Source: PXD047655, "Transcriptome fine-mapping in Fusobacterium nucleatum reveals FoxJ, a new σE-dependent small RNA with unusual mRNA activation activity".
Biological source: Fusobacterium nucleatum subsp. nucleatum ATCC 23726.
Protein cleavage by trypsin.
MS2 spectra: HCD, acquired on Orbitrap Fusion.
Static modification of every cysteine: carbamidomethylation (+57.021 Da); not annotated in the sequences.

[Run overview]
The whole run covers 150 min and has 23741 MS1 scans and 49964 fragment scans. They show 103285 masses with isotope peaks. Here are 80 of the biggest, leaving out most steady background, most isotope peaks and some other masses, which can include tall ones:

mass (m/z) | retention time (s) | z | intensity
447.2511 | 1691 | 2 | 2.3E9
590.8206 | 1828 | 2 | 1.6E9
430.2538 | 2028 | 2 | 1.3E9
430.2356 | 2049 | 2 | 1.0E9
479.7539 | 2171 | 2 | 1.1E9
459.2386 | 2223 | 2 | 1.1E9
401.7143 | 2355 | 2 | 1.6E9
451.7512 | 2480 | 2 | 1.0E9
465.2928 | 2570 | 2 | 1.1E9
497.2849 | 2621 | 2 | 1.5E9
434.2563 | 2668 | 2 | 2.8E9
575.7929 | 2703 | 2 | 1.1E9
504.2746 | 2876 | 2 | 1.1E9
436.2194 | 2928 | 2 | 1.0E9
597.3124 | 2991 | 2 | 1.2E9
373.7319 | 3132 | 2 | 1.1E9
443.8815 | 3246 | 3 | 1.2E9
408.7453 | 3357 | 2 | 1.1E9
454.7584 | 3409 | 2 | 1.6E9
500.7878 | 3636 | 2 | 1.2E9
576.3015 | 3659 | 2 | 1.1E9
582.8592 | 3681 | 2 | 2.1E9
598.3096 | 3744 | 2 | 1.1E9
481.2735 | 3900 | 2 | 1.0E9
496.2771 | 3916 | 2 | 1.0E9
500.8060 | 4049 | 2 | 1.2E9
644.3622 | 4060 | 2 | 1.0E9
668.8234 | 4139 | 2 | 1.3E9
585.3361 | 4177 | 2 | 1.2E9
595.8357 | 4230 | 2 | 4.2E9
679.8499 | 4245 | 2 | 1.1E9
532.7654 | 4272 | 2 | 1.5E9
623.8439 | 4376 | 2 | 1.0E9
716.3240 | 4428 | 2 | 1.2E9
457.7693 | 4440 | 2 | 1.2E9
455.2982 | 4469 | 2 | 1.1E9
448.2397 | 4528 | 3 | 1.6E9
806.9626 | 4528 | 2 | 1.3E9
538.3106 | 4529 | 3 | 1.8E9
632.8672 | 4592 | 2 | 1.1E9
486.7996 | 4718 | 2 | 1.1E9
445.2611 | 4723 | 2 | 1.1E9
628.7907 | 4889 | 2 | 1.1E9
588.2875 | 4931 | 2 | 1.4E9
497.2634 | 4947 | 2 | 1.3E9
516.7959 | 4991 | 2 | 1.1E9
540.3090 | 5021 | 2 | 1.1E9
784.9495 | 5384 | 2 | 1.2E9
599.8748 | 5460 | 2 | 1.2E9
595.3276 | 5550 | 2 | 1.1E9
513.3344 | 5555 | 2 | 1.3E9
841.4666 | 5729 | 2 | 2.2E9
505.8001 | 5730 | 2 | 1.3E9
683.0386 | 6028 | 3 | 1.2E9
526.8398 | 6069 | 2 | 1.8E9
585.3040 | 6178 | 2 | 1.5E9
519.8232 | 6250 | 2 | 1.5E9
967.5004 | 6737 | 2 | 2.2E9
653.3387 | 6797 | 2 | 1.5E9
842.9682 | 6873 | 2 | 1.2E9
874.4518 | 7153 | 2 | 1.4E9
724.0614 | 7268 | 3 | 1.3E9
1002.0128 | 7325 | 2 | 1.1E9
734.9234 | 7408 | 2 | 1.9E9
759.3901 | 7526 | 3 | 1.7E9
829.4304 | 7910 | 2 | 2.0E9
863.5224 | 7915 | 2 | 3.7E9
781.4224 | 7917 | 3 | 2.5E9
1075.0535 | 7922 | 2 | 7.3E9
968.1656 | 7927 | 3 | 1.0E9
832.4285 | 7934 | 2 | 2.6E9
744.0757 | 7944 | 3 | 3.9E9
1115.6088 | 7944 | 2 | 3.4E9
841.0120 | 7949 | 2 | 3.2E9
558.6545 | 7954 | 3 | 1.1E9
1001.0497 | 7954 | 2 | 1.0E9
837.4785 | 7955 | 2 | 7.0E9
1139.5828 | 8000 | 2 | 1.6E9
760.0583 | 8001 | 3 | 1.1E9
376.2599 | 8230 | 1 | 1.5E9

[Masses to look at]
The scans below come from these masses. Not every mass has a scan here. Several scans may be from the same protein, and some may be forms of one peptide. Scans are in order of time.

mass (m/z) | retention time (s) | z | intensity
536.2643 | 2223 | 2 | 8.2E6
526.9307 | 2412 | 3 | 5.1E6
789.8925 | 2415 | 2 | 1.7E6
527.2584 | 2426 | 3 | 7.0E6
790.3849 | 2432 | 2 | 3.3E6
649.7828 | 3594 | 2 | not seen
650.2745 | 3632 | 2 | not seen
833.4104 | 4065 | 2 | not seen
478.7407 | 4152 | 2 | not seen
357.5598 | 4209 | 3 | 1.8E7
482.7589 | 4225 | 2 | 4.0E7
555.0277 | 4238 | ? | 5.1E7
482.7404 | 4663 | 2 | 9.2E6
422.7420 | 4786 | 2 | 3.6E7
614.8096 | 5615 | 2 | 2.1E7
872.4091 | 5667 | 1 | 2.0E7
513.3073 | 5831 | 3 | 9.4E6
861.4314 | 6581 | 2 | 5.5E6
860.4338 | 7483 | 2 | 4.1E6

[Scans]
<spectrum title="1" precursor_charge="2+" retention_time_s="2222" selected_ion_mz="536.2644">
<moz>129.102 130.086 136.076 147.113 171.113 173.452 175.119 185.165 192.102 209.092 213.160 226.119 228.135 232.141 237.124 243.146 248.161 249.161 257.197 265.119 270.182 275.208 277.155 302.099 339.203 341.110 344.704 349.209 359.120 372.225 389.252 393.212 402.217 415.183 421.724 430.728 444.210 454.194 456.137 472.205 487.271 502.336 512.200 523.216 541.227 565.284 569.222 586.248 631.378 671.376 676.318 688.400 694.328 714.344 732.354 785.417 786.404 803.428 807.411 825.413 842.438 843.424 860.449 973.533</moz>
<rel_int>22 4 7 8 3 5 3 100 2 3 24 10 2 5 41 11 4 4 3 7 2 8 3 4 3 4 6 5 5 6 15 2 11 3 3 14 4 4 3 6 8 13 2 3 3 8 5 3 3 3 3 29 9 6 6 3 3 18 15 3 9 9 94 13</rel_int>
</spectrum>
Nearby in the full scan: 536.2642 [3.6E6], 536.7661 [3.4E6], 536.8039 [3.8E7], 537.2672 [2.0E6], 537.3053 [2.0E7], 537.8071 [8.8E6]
Peaks accounted for:
- 147.113: y1
- 248.161: y2
- 349.209: y3
- 565.284: y5
- 694.328: y6
- 807.411: y7
- 265.119: b2
- 129.102: y1-H2O
- 130.086: y1-NH3
- 676.318: y6-H2O
- 237.124: a2
- 136.076: imm Y
Proposed peptide: TYIESETTK (0.70) or TYLESETTK (0.30)
These differ only by I and L, which have the same mass.

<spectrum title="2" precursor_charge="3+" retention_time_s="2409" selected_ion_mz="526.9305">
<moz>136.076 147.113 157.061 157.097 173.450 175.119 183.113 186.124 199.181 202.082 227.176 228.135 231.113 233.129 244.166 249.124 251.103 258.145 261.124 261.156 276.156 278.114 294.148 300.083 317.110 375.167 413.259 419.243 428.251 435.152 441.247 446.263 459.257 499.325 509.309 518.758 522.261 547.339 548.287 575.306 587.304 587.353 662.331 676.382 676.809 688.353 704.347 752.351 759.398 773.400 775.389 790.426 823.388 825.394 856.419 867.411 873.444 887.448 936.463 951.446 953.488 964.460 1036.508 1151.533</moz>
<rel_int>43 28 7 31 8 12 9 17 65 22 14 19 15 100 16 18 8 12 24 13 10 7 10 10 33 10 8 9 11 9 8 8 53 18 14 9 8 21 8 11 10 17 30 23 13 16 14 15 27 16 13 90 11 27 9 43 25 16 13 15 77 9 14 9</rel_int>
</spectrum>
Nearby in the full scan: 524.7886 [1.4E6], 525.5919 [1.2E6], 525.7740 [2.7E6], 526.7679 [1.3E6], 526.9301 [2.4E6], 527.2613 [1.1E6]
Peaks accounted for:
- 147.113: y1
- 261.156: y2
- 459.257: y4
- 587.353: y5
- 759.398: y7
- 873.444: y8
- 1036.508: y9
- 518.758: y9^2+
- 1151.533: y10
- 676.809: y12^2+
- 227.176: b2
- 428.251: b4
- 441.247: y4-H2O
- 856.419: y8-NH3
- 199.181: a2
- 317.110: internal-SND
- 136.076: imm Y
Proposed peptide: LLSNDYNGDKPTNK (0.99)
Looks chimeric with: VGAATEVEM(ox)K, 2+, precursor 525.76. Ions: b2 157.097, b3 228.135, y2 294.148, y4 522.261, y6 752.351, y7 823.388, y9 951.446

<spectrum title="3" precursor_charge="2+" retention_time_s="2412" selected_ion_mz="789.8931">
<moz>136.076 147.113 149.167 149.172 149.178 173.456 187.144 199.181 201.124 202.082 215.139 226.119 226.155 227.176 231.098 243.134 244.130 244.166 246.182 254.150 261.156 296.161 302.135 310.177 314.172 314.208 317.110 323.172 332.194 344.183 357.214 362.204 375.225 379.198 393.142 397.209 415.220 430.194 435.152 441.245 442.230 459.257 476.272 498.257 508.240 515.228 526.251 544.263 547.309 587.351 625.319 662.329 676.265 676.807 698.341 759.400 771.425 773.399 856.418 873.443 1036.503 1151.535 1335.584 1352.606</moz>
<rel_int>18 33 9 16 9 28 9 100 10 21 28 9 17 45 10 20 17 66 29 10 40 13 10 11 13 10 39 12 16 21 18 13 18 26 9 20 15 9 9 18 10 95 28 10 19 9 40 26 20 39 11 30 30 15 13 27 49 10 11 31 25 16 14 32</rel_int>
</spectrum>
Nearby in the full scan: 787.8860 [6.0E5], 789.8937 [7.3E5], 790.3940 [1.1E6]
The same neutral mass as scan 2, at another charge and at about the same time. The peaks in common include that scan's y2, y4, y5, y7, y8, y9, y10 and y12^2+.
Peaks accounted for:
- 147.113: y1
- 261.156: y2
- 362.204: y3
- 459.257: y4
- 587.351: y5
- 759.400: y7
- 873.443: y8
- 1036.503: y9
- 1151.535: y10
- 1352.606: y12
- 676.807: y12^2+
- 227.176: b2
- 314.208: b3
- 244.130: y2-NH3
- 441.245: y4-H2O
- 442.230: y4-NH3
- 856.418: y8-NH3
- 1335.584: y12-NH3
- 526.251: b5-NH3
- 199.181: a2
- 201.124: internal-LS
- 202.082: internal-SN
- 226.155: internal-KP
- 317.110: internal-SND
- 393.142: internal-NDY
- 430.194: internal-LSND
- 136.076: imm Y
Proposed peptide: LLSNDYNGDKPTNK (0.99)

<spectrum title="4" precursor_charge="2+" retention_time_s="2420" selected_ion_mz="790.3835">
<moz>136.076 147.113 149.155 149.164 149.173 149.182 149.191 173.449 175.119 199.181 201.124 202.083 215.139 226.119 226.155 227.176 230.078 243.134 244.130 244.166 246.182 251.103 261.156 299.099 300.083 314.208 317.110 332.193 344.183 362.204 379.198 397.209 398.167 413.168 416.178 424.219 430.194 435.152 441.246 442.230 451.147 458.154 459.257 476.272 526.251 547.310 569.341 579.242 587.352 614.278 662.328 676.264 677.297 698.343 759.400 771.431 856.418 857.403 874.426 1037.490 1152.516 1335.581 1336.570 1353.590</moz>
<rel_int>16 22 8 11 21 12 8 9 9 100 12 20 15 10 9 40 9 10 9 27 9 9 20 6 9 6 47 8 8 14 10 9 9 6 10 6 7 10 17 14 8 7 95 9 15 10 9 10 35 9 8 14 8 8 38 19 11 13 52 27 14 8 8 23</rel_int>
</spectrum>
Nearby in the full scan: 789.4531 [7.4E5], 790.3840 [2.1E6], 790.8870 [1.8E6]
Against scan 3, this peptide measures about 0.98 Da heavier. The peaks in common include scan 3's b2, b3, y1, y2, y3, y4, y5 and y7. Moved by the same mass, divided by the ion's charge: scan 3's y8 to 874.426, y9 to 1037.490, y10 to 1152.516, y12 to 1353.590, y12^2+ to 677.297.
Peaks accounted for:
- 147.113: y1
- 261.156: y2
- 362.204: y3
- 459.257: y4
- 587.352: y5
- 759.400: y7
- 874.426: y8
- 1037.490: y9
- 1152.516: y10
- 1353.590: y12
- 677.297: y12^2+
- 227.176: b2
- 314.208: b3
- 244.130: y2-NH3
- 441.246: y4-H2O
- 442.230: y4-NH3
- 569.341: y5-H2O
- 856.418: y8-H2O
- 857.403: y8-NH3
- 1335.581: y12-H2O
- 1336.570: y12-NH3
- 526.251: b5-NH3
- 199.181: a2
- 201.124: internal-LS
- 202.083: internal-SN
- 226.155: internal-KP
- 230.078: internal-ND
- 299.099: internal-SND-H2O
- 317.110: internal-SND
- 416.178: internal-N(deam)GDK
- 430.194: internal-LSND
- 451.147: internal-DYN(deam)G
- 136.076: imm Y
Proposed peptide: LLSNDYN(deam)GDKPTNK (0.99)

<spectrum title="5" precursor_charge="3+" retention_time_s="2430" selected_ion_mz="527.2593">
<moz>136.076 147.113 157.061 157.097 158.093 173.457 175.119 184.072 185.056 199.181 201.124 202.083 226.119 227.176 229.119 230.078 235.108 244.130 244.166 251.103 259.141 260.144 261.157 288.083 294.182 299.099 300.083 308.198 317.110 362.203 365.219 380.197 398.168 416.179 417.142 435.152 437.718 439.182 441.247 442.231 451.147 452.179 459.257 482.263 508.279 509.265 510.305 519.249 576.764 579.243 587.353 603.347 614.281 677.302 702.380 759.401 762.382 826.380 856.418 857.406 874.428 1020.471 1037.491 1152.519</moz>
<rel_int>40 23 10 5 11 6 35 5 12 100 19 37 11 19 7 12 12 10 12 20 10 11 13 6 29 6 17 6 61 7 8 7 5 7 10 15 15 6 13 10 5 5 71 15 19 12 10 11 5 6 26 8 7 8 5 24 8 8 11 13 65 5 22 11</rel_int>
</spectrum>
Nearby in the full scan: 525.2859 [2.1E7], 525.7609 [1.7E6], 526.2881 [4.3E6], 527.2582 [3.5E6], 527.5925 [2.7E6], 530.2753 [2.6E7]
Same neutral mass as scan 4, in a different charge state and at about the same time. The peaks in common include scan 4's y3, y4, y5, y7, y8, y9, y10 and y12^2+.
Peaks accounted for:
- 147.113: y1
- 261.157: y2
- 362.203: y3
- 459.257: y4
- 587.353: y5
- 294.182: y5^2+
- 702.380: y6
- 759.401: y7
- 874.428: y8
- 437.718: y8^2+
- 1037.491: y9
- 519.249: y9^2+
- 1152.519: y10
- 576.764: y10^2+
- 677.302: y12^2+
- 227.176: b2
- 244.130: y2-NH3
- 441.247: y4-H2O
- 442.231: y4-NH3
- 856.418: y8-H2O
- 857.406: y8-NH3
- 1020.471: y9-NH3
- 199.181: a2
- 184.072: internal-SN-H2O
- 201.124: internal-LS
- 202.083: internal-SN
- 230.078: internal-ND
- 288.083: internal-N(deam)GD
- 299.099: internal-SND-H2O
- 317.110: internal-SND
- 416.179: internal-N(deam)GDK
- 451.147: internal-DYN(deam)G
- 136.076: imm Y
Proposed peptide: LLSNDYN(deam)GDKPTNK (0.99)

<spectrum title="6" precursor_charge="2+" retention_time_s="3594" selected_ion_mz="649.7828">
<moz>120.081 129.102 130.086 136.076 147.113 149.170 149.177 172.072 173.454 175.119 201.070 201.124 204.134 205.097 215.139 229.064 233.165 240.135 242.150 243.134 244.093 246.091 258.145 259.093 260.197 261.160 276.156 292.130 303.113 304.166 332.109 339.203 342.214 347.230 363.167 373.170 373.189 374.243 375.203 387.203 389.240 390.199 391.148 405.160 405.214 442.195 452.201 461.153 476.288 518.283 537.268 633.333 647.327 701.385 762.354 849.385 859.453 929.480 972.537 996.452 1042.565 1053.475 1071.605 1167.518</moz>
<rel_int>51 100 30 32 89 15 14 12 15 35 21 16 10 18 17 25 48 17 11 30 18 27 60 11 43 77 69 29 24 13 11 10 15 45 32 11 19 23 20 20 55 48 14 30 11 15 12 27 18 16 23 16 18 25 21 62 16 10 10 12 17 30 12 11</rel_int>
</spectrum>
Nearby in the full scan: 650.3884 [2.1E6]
Peaks accounted for:
- 147.113: y1
- 276.156: y2
- 389.240: y3
- 518.283: y4
- 647.327: y5
- 762.354: y6
- 849.385: y7
- 996.452: y8
- 1053.475: y9
- 1167.518: y10
- 246.091: b2
- 303.113: b3
- 129.102: y1-H2O
- 130.086: y1-NH3
- 258.145: y2-H2O
- 373.170: y6-NH3^2+
- 229.064: b2-NH3
- 292.130: internal-GFS
- 332.109: internal-SDE
- 461.153: internal-SDEE
- 120.081: imm F
Proposed peptide: MNGFSDEEIEK (0.99)

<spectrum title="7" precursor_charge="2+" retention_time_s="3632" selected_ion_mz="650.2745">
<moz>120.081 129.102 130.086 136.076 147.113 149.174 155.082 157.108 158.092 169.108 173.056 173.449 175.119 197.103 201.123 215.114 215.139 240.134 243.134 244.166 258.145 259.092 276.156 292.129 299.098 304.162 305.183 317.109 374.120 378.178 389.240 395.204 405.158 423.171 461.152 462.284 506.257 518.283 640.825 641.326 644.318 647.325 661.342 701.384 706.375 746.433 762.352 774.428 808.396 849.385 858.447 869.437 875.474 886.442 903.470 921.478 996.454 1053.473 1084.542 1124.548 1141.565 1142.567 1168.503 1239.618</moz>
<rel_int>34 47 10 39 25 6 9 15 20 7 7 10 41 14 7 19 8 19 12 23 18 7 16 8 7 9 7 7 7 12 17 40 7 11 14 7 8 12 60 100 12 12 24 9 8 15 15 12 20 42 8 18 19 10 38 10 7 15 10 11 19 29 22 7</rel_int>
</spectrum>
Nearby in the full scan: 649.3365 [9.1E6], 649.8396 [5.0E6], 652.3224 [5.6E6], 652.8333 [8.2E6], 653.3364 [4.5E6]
Against scan 6, this peptide measures about 0.98 Da heavier. Recurring here: that scan's y2, y3, y4, y5, y6, y7, y8 and y9. Moved by the same mass: that scan's y10 to 1168.503.
Peaks accounted for:
- 147.113: y1
- 276.156: y2
- 389.240: y3
- 518.283: y4
- 647.325: y5
- 762.352: y6
- 849.385: y7
- 996.454: y8
- 1053.473: y9
- 1168.503: y10
- 129.102: y1-H2O
- 130.086: y1-NH3
- 258.145: y2-H2O
- 292.129: internal-GFS
- 374.120: internal-DEE
- 461.152: internal-SDEE
- 120.081: imm F
Proposed peptide: MN(deam)GFSDEEIEK (0.99)

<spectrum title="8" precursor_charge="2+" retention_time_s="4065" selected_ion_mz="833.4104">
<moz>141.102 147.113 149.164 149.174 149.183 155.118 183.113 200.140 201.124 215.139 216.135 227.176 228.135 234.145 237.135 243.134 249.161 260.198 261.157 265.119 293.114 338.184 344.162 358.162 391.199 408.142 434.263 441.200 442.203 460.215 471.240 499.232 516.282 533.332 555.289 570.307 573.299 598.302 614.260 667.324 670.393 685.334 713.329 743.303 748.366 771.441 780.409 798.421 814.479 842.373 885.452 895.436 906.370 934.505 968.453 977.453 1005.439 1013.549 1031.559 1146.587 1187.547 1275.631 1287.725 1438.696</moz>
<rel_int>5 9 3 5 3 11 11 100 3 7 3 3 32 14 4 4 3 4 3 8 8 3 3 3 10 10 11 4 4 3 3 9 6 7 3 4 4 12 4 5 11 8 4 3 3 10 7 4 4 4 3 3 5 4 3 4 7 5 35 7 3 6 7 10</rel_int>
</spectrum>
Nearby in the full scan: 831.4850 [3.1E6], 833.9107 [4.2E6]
Peaks accounted for:
- 147.113: y1
- 234.145: y2
- 434.263: y4
- 533.332: y5
- 670.393: y6
- 771.441: y7
- 934.505: y8
- 1031.559: y9
- 516.282: y9^2+
- 1146.587: y10
- 1275.631: y11
- 1438.696: y12
- 228.135: b2
- 391.199: b3
- 216.135: y2-H2O
- 1013.549: y9-H2O
- 200.140: a2
- 183.113: internal-SI-H2O
- 201.124: internal-SI
- 237.135: internal-HV
- 265.119: internal-YT
- 293.114: internal-YE
- 338.184: internal-THV
- 408.142: internal-YED
- 499.232: internal-PYTH
- 598.302: internal-PYTHV
- 685.334: internal-PYTHVS
Proposed peptide: NIYEDPYTHVSISK (0.99)

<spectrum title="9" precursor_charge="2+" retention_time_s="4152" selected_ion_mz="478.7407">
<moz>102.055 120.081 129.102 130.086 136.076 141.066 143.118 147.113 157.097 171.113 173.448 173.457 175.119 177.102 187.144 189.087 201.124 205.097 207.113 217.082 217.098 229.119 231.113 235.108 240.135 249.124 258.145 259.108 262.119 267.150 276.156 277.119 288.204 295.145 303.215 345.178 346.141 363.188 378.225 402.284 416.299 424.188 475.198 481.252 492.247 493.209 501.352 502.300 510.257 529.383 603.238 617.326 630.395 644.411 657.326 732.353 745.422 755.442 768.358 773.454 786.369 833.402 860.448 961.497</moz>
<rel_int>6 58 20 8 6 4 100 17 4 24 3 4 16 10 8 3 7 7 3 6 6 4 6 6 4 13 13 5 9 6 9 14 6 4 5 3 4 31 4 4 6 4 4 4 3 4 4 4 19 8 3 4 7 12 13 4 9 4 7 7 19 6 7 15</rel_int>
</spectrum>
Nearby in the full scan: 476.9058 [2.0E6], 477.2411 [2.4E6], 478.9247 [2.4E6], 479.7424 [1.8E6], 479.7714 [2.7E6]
Peaks accounted for:
- 147.113: y1
- 276.156: y2
- 363.188: y3
- 510.257: y4
- 657.326: y5
- 786.369: y6
- 171.113: b2
- 129.102: y1-H2O
- 130.086: y1-NH3
- 258.145: y2-H2O
- 345.178: y3-H2O
- 492.247: y4-H2O
- 768.358: y6-H2O
- 143.118: a2
- 189.087: internal-SE-CO
- 201.124: internal-VE-CO
- 207.113: internal-FS-CO
- 217.082: internal-SE
- 217.098: internal-FS-H2O
- 229.119: internal-VE
- 235.108: internal-FS
- 249.124: internal-EF-CO
- 259.108: internal-EF-H2O
- 267.150: internal-FF-CO
- 277.119: internal-EF
- 295.145: internal-FF
- 424.188: internal-EFF
- 102.055: imm E
- 120.081: imm F
Proposed peptide: AVEFFSEK (0.99)
Looks chimeric with: VGFGITDDEVVRK, 3+, precursor 478.93. Ions: b2 157.097, y2 303.215, y3 402.284, y4 501.352, y5 630.395, y6 745.422, y7 860.448, y8 961.497

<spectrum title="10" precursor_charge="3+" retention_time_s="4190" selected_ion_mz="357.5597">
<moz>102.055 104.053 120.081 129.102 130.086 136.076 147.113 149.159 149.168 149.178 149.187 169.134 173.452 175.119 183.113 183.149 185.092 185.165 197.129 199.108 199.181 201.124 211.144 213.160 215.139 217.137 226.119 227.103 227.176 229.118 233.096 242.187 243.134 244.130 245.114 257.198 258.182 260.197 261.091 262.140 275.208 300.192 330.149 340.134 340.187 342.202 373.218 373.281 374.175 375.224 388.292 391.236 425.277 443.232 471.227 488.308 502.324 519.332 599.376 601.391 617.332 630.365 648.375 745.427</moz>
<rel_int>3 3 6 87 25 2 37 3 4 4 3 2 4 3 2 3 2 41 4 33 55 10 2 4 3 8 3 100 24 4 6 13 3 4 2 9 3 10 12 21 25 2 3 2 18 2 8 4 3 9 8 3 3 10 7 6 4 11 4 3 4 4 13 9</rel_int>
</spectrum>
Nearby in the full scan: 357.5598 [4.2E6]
Peaks accounted for:
- 147.113: y1
- 275.208: y2
- 388.292: y3
- 519.332: y4
- 648.375: y5
- 745.427: y6
- 373.218: y6^2+
- 227.176: b2
- 129.102: y1-H2O
- 130.086: y1-NH3
- 257.198: y2-H2O
- 258.182: y2-NH3
- 630.365: y5-H2O
- 199.181: a2
- 374.175: internal-EMI
- 471.227: internal-PEMI
- 102.055: imm E
- 104.053: imm M
Proposed peptide: ILVPEMIKK (0.99)

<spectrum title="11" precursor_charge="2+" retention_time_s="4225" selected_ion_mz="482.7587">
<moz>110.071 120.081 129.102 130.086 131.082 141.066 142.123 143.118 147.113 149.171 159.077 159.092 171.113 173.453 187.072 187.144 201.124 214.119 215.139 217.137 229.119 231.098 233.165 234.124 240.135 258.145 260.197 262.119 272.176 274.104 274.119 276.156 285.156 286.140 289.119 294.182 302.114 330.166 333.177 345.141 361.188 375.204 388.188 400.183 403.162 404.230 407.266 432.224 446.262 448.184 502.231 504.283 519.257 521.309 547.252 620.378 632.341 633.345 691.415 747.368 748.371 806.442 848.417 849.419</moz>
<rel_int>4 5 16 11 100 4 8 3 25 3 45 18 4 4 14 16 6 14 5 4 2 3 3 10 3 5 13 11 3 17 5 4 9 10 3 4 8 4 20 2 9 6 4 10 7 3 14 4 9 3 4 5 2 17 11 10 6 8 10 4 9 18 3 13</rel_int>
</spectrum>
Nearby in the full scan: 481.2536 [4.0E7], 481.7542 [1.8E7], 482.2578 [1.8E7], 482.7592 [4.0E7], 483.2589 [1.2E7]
Peaks accounted for:
- 147.113: y1
- 260.197: y2
- 407.266: y3
- 521.309: y4
- 620.378: y5
- 691.415: y6
- 806.442: y7
- 159.077: b2
- 274.104: b3
- 345.141: b4
- 129.102: y1-H2O
- 130.086: y1-NH3
- 504.283: y4-NH3
- 141.066: b2-H2O
- 131.082: a2
- 143.118: internal-AV-CO
- 171.113: internal-AV
- 187.072: internal-AD
- 214.119: internal-VN
- 234.124: internal-NF-CO
- 262.119: internal-NF
- 285.156: internal-AVN
- 286.140: internal-DAV
- 361.188: internal-VNF
- 375.204: internal-NFL
- 400.183: internal-DAVN
- 432.224: internal-AVNF
- 120.081: imm F
Proposed peptide: SADAVNFLK (0.99)
Looks chimeric with: ITDWLGEK, 2+, precursor 481.25. Ions: b2 215.139, y2 276.156, b3 330.166, y3 333.177, y4 446.262, y5 632.341, y6 747.368, y7 848.417

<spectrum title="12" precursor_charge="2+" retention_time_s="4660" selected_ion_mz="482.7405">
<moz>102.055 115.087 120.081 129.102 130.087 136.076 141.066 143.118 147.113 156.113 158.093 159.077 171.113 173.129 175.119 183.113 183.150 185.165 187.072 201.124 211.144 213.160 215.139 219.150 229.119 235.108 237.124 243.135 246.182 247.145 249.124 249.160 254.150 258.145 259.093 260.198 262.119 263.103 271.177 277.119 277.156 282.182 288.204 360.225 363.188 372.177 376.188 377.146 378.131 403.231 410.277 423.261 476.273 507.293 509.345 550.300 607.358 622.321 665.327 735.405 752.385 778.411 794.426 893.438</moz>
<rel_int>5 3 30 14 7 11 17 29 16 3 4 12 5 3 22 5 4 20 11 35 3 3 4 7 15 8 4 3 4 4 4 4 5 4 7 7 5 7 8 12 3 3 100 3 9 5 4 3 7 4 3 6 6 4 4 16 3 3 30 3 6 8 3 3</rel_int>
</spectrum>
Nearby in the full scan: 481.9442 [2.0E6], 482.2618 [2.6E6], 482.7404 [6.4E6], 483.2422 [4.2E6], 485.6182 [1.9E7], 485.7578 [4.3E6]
Peaks accounted for:
- 175.119: y1
- 288.204: y2
- 403.231: y3
- 550.300: y4
- 665.327: y5
- 778.411: y6
- 893.438: y7
- 187.072: b2
- 158.093: y1-NH3
- 271.177: y2-NH3
- 159.077: a2
- 201.124: internal-DI-CO
- 229.119: internal-DI
- 235.108: internal-DF-CO
- 263.103: internal-DF
- 376.188: internal-IDF
- 378.131: internal-DFD
- 120.081: imm F
Proposed peptide: ADIDFDIR (0.99)

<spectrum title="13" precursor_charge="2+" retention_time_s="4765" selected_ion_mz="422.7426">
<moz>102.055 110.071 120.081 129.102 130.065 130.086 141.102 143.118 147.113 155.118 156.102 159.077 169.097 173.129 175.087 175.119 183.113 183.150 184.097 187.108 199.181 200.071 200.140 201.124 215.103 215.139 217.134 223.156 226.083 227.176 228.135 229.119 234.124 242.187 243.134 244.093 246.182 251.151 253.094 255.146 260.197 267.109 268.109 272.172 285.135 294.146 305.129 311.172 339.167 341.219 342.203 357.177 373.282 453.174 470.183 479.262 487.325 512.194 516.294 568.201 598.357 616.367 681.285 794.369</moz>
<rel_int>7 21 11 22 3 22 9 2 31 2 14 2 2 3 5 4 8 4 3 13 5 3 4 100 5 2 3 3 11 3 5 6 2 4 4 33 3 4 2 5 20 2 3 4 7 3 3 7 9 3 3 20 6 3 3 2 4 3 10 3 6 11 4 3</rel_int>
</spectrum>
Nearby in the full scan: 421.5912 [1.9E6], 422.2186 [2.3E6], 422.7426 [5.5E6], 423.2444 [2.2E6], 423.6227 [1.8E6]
Peaks accounted for:
- 147.113: y1
- 260.197: y2
- 373.282: y3
- 487.325: y4
- 616.367: y5
- 229.119: b2
- 129.102: y1-H2O
- 130.086: y1-NH3
- 242.187: y2-H2O
- 598.357: y5-H2O
- 201.124: a2
- 339.167: internal-IEN-H2O
- 341.219: internal-NLL
- 357.177: internal-IEN
- 102.055: imm E
Proposed peptide: DIENLLK (0.85)

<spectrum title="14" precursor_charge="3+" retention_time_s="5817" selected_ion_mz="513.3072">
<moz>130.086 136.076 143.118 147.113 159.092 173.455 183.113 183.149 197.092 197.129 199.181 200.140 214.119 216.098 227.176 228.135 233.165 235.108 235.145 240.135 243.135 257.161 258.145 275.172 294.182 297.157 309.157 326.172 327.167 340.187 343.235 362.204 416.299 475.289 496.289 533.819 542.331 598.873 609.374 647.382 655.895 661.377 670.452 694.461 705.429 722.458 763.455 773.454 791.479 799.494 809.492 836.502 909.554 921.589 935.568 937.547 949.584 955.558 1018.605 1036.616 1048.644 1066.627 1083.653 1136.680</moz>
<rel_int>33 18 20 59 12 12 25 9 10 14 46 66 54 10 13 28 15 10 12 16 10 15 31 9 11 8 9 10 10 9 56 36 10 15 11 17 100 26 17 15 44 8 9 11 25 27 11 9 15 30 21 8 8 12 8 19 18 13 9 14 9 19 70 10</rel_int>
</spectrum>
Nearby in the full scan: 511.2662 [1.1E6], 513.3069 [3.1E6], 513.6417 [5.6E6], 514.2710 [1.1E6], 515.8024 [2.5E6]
Peaks accounted for:
- 147.113: y1
- 275.172: y2
- 362.204: y3
- 475.289: y4
- 1083.653: y9
- 542.331: y9^2+
- 598.873: y10^2+
- 655.895: y11^2+
- 705.429: y12^2+
- 228.135: b3
- 130.086: y1-NH3
- 257.161: y2-H2O
- 258.145: y2-NH3
- 1066.627: y9-NH3
- 533.819: y9-NH3^2+
- 200.140: a3
- 199.181: internal-IL-CO
- 214.119: internal-VN
- 216.098: internal-SQ
- 227.176: internal-IL
- 243.135: internal-EI
- 496.289: internal-PLRE
- 609.374: internal-PLREI
- 722.458: internal-PLREIL
Proposed peptide: GAVNLPLREILSQK (0.99)

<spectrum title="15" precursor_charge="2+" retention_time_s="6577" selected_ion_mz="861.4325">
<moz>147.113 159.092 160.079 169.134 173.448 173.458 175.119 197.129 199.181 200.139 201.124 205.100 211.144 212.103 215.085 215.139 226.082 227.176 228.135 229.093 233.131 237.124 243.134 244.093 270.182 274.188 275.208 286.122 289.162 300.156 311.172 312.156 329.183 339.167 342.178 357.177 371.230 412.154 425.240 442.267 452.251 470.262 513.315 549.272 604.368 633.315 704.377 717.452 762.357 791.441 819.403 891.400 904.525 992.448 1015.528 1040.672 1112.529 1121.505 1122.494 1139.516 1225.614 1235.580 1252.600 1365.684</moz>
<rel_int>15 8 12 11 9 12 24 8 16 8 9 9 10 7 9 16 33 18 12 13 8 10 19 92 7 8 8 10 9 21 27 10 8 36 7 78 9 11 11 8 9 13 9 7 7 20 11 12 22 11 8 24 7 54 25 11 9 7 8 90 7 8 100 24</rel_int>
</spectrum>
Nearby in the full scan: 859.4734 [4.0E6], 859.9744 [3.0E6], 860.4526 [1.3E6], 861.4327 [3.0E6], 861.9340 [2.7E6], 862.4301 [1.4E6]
Peaks accounted for:
- 175.119: y1
- 289.162: y2
- 633.315: y5
- 762.357: y6
- 891.400: y7
- 992.448: y8
- 1139.516: y9
- 1252.600: y10
- 1365.684: y11
- 244.093: b2
- 357.177: b3
- 470.262: b4
- 1121.505: y9-H2O
- 1122.494: y9-NH3
- 1235.580: y10-NH3
- 226.082: b2-H2O
- 339.167: b3-H2O
- 452.251: b4-H2O
- 329.183: a3
- 442.267: a4
- 199.181: internal-LI-CO
- 200.139: internal-NL-CO
- 227.176: internal-LI
- 228.135: internal-NL
Proposed peptide: ENLILFTEENMVNR (0.99)

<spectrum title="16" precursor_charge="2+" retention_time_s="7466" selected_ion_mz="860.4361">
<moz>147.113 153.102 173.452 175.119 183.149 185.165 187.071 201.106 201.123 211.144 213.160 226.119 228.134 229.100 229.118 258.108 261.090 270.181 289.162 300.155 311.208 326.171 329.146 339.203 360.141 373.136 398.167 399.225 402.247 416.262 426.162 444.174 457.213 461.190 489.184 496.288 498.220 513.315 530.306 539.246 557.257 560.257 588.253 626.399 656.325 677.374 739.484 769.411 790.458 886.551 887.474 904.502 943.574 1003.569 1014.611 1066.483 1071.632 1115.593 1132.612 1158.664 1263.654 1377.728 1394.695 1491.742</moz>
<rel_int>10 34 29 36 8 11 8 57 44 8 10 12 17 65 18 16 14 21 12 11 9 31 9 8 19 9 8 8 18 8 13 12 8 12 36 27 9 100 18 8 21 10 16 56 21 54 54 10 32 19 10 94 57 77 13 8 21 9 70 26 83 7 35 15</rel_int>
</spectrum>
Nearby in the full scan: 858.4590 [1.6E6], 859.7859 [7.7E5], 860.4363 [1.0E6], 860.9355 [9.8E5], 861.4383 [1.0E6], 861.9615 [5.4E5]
Peaks accounted for:
- 175.119: y1
- 289.162: y2
- 402.247: y3
- 530.306: y4
- 677.374: y5
- 790.458: y6
- 904.502: y7
- 1003.569: y8
- 1132.612: y9
- 1263.654: y10
- 1394.695: y11
- 1491.742: y12
- 229.118: b2
- 326.171: b3
- 457.213: b4
- 588.253: b5
- 887.474: y7-NH3
- 1115.593: y9-NH3
- 201.123: a2
- 560.257: a5
- 183.149: internal-LP-CO
- 201.106: internal-PM-CO
- 211.144: internal-LP
- 228.134: internal-NI
- 229.100: internal-PM
- 261.090: internal-ME
- 360.141: internal-PMM
- 489.184: internal-PMME
Proposed peptide: DLPMMEVNIFQLNR (0.99)

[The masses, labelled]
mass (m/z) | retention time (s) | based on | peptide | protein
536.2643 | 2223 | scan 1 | TYIESETTK (I or L uncertain) | MORN repeat protein (D5RFV1)
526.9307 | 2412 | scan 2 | LLSNDYNGDKPTNK | Rhodanese-like protein (D5REB1)
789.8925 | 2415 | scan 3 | LLSNDYNGDKPTNK | Rhodanese-like protein (D5REB1)
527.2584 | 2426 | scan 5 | LLSNDYN(deam)GDKPTNK | Rhodanese-like protein (D5REB1)
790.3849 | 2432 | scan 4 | LLSNDYN(deam)GDKPTNK | Rhodanese-like protein (D5REB1)
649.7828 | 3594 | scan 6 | MNGFSDEEIEK | Rhodanese-like protein (D5REB1)
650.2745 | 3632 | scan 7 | MN(deam)GFSDEEIEK | Rhodanese-like protein (D5REB1)
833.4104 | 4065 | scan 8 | NIYEDPYTHVSISK | MORN repeat protein (D5RFV1)
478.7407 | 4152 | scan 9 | AVEFFSEK | MORN repeat protein (D5RFV1)
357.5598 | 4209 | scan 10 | ILVPEMIKK | TRAP transporter, DctM subunit (D5RB51)
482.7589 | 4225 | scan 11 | SADAVNFLK | Rhodanese-like protein (D5REB1)
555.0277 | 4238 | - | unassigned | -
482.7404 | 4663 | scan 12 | ADIDFDIR | MORN repeat protein (D5RFV1)
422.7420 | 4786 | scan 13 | DIENLLK | -
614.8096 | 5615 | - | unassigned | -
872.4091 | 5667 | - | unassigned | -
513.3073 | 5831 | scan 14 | GAVNLPLREILSQK | Rhodanese-like protein (D5REB1)
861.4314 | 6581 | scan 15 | ENLILFTEENMVNR | MORN repeat protein (D5RFV1)
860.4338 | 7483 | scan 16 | DLPMMEVNIFQLNR | Rhodanese-like protein (D5REB1)

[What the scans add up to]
- Scans 1, 8, 9, 12 and 15: 5 peptides of MORN repeat protein (HMPREF0397_2086, D5RFV1). These scans cover residues 20-27, 72-79, 115-128, 131-144 and 184-192 of its 329 residues.
- Scans 2, 3, 4, 5, 6, 7, 11, 14 and 16: 5 peptides of Rhodanese-like protein (HMPREF0397_1546, D5REB1). These scans cover residues 26-36, 44-57, 82-95, 207-220 and 239-247 of its 287 residues.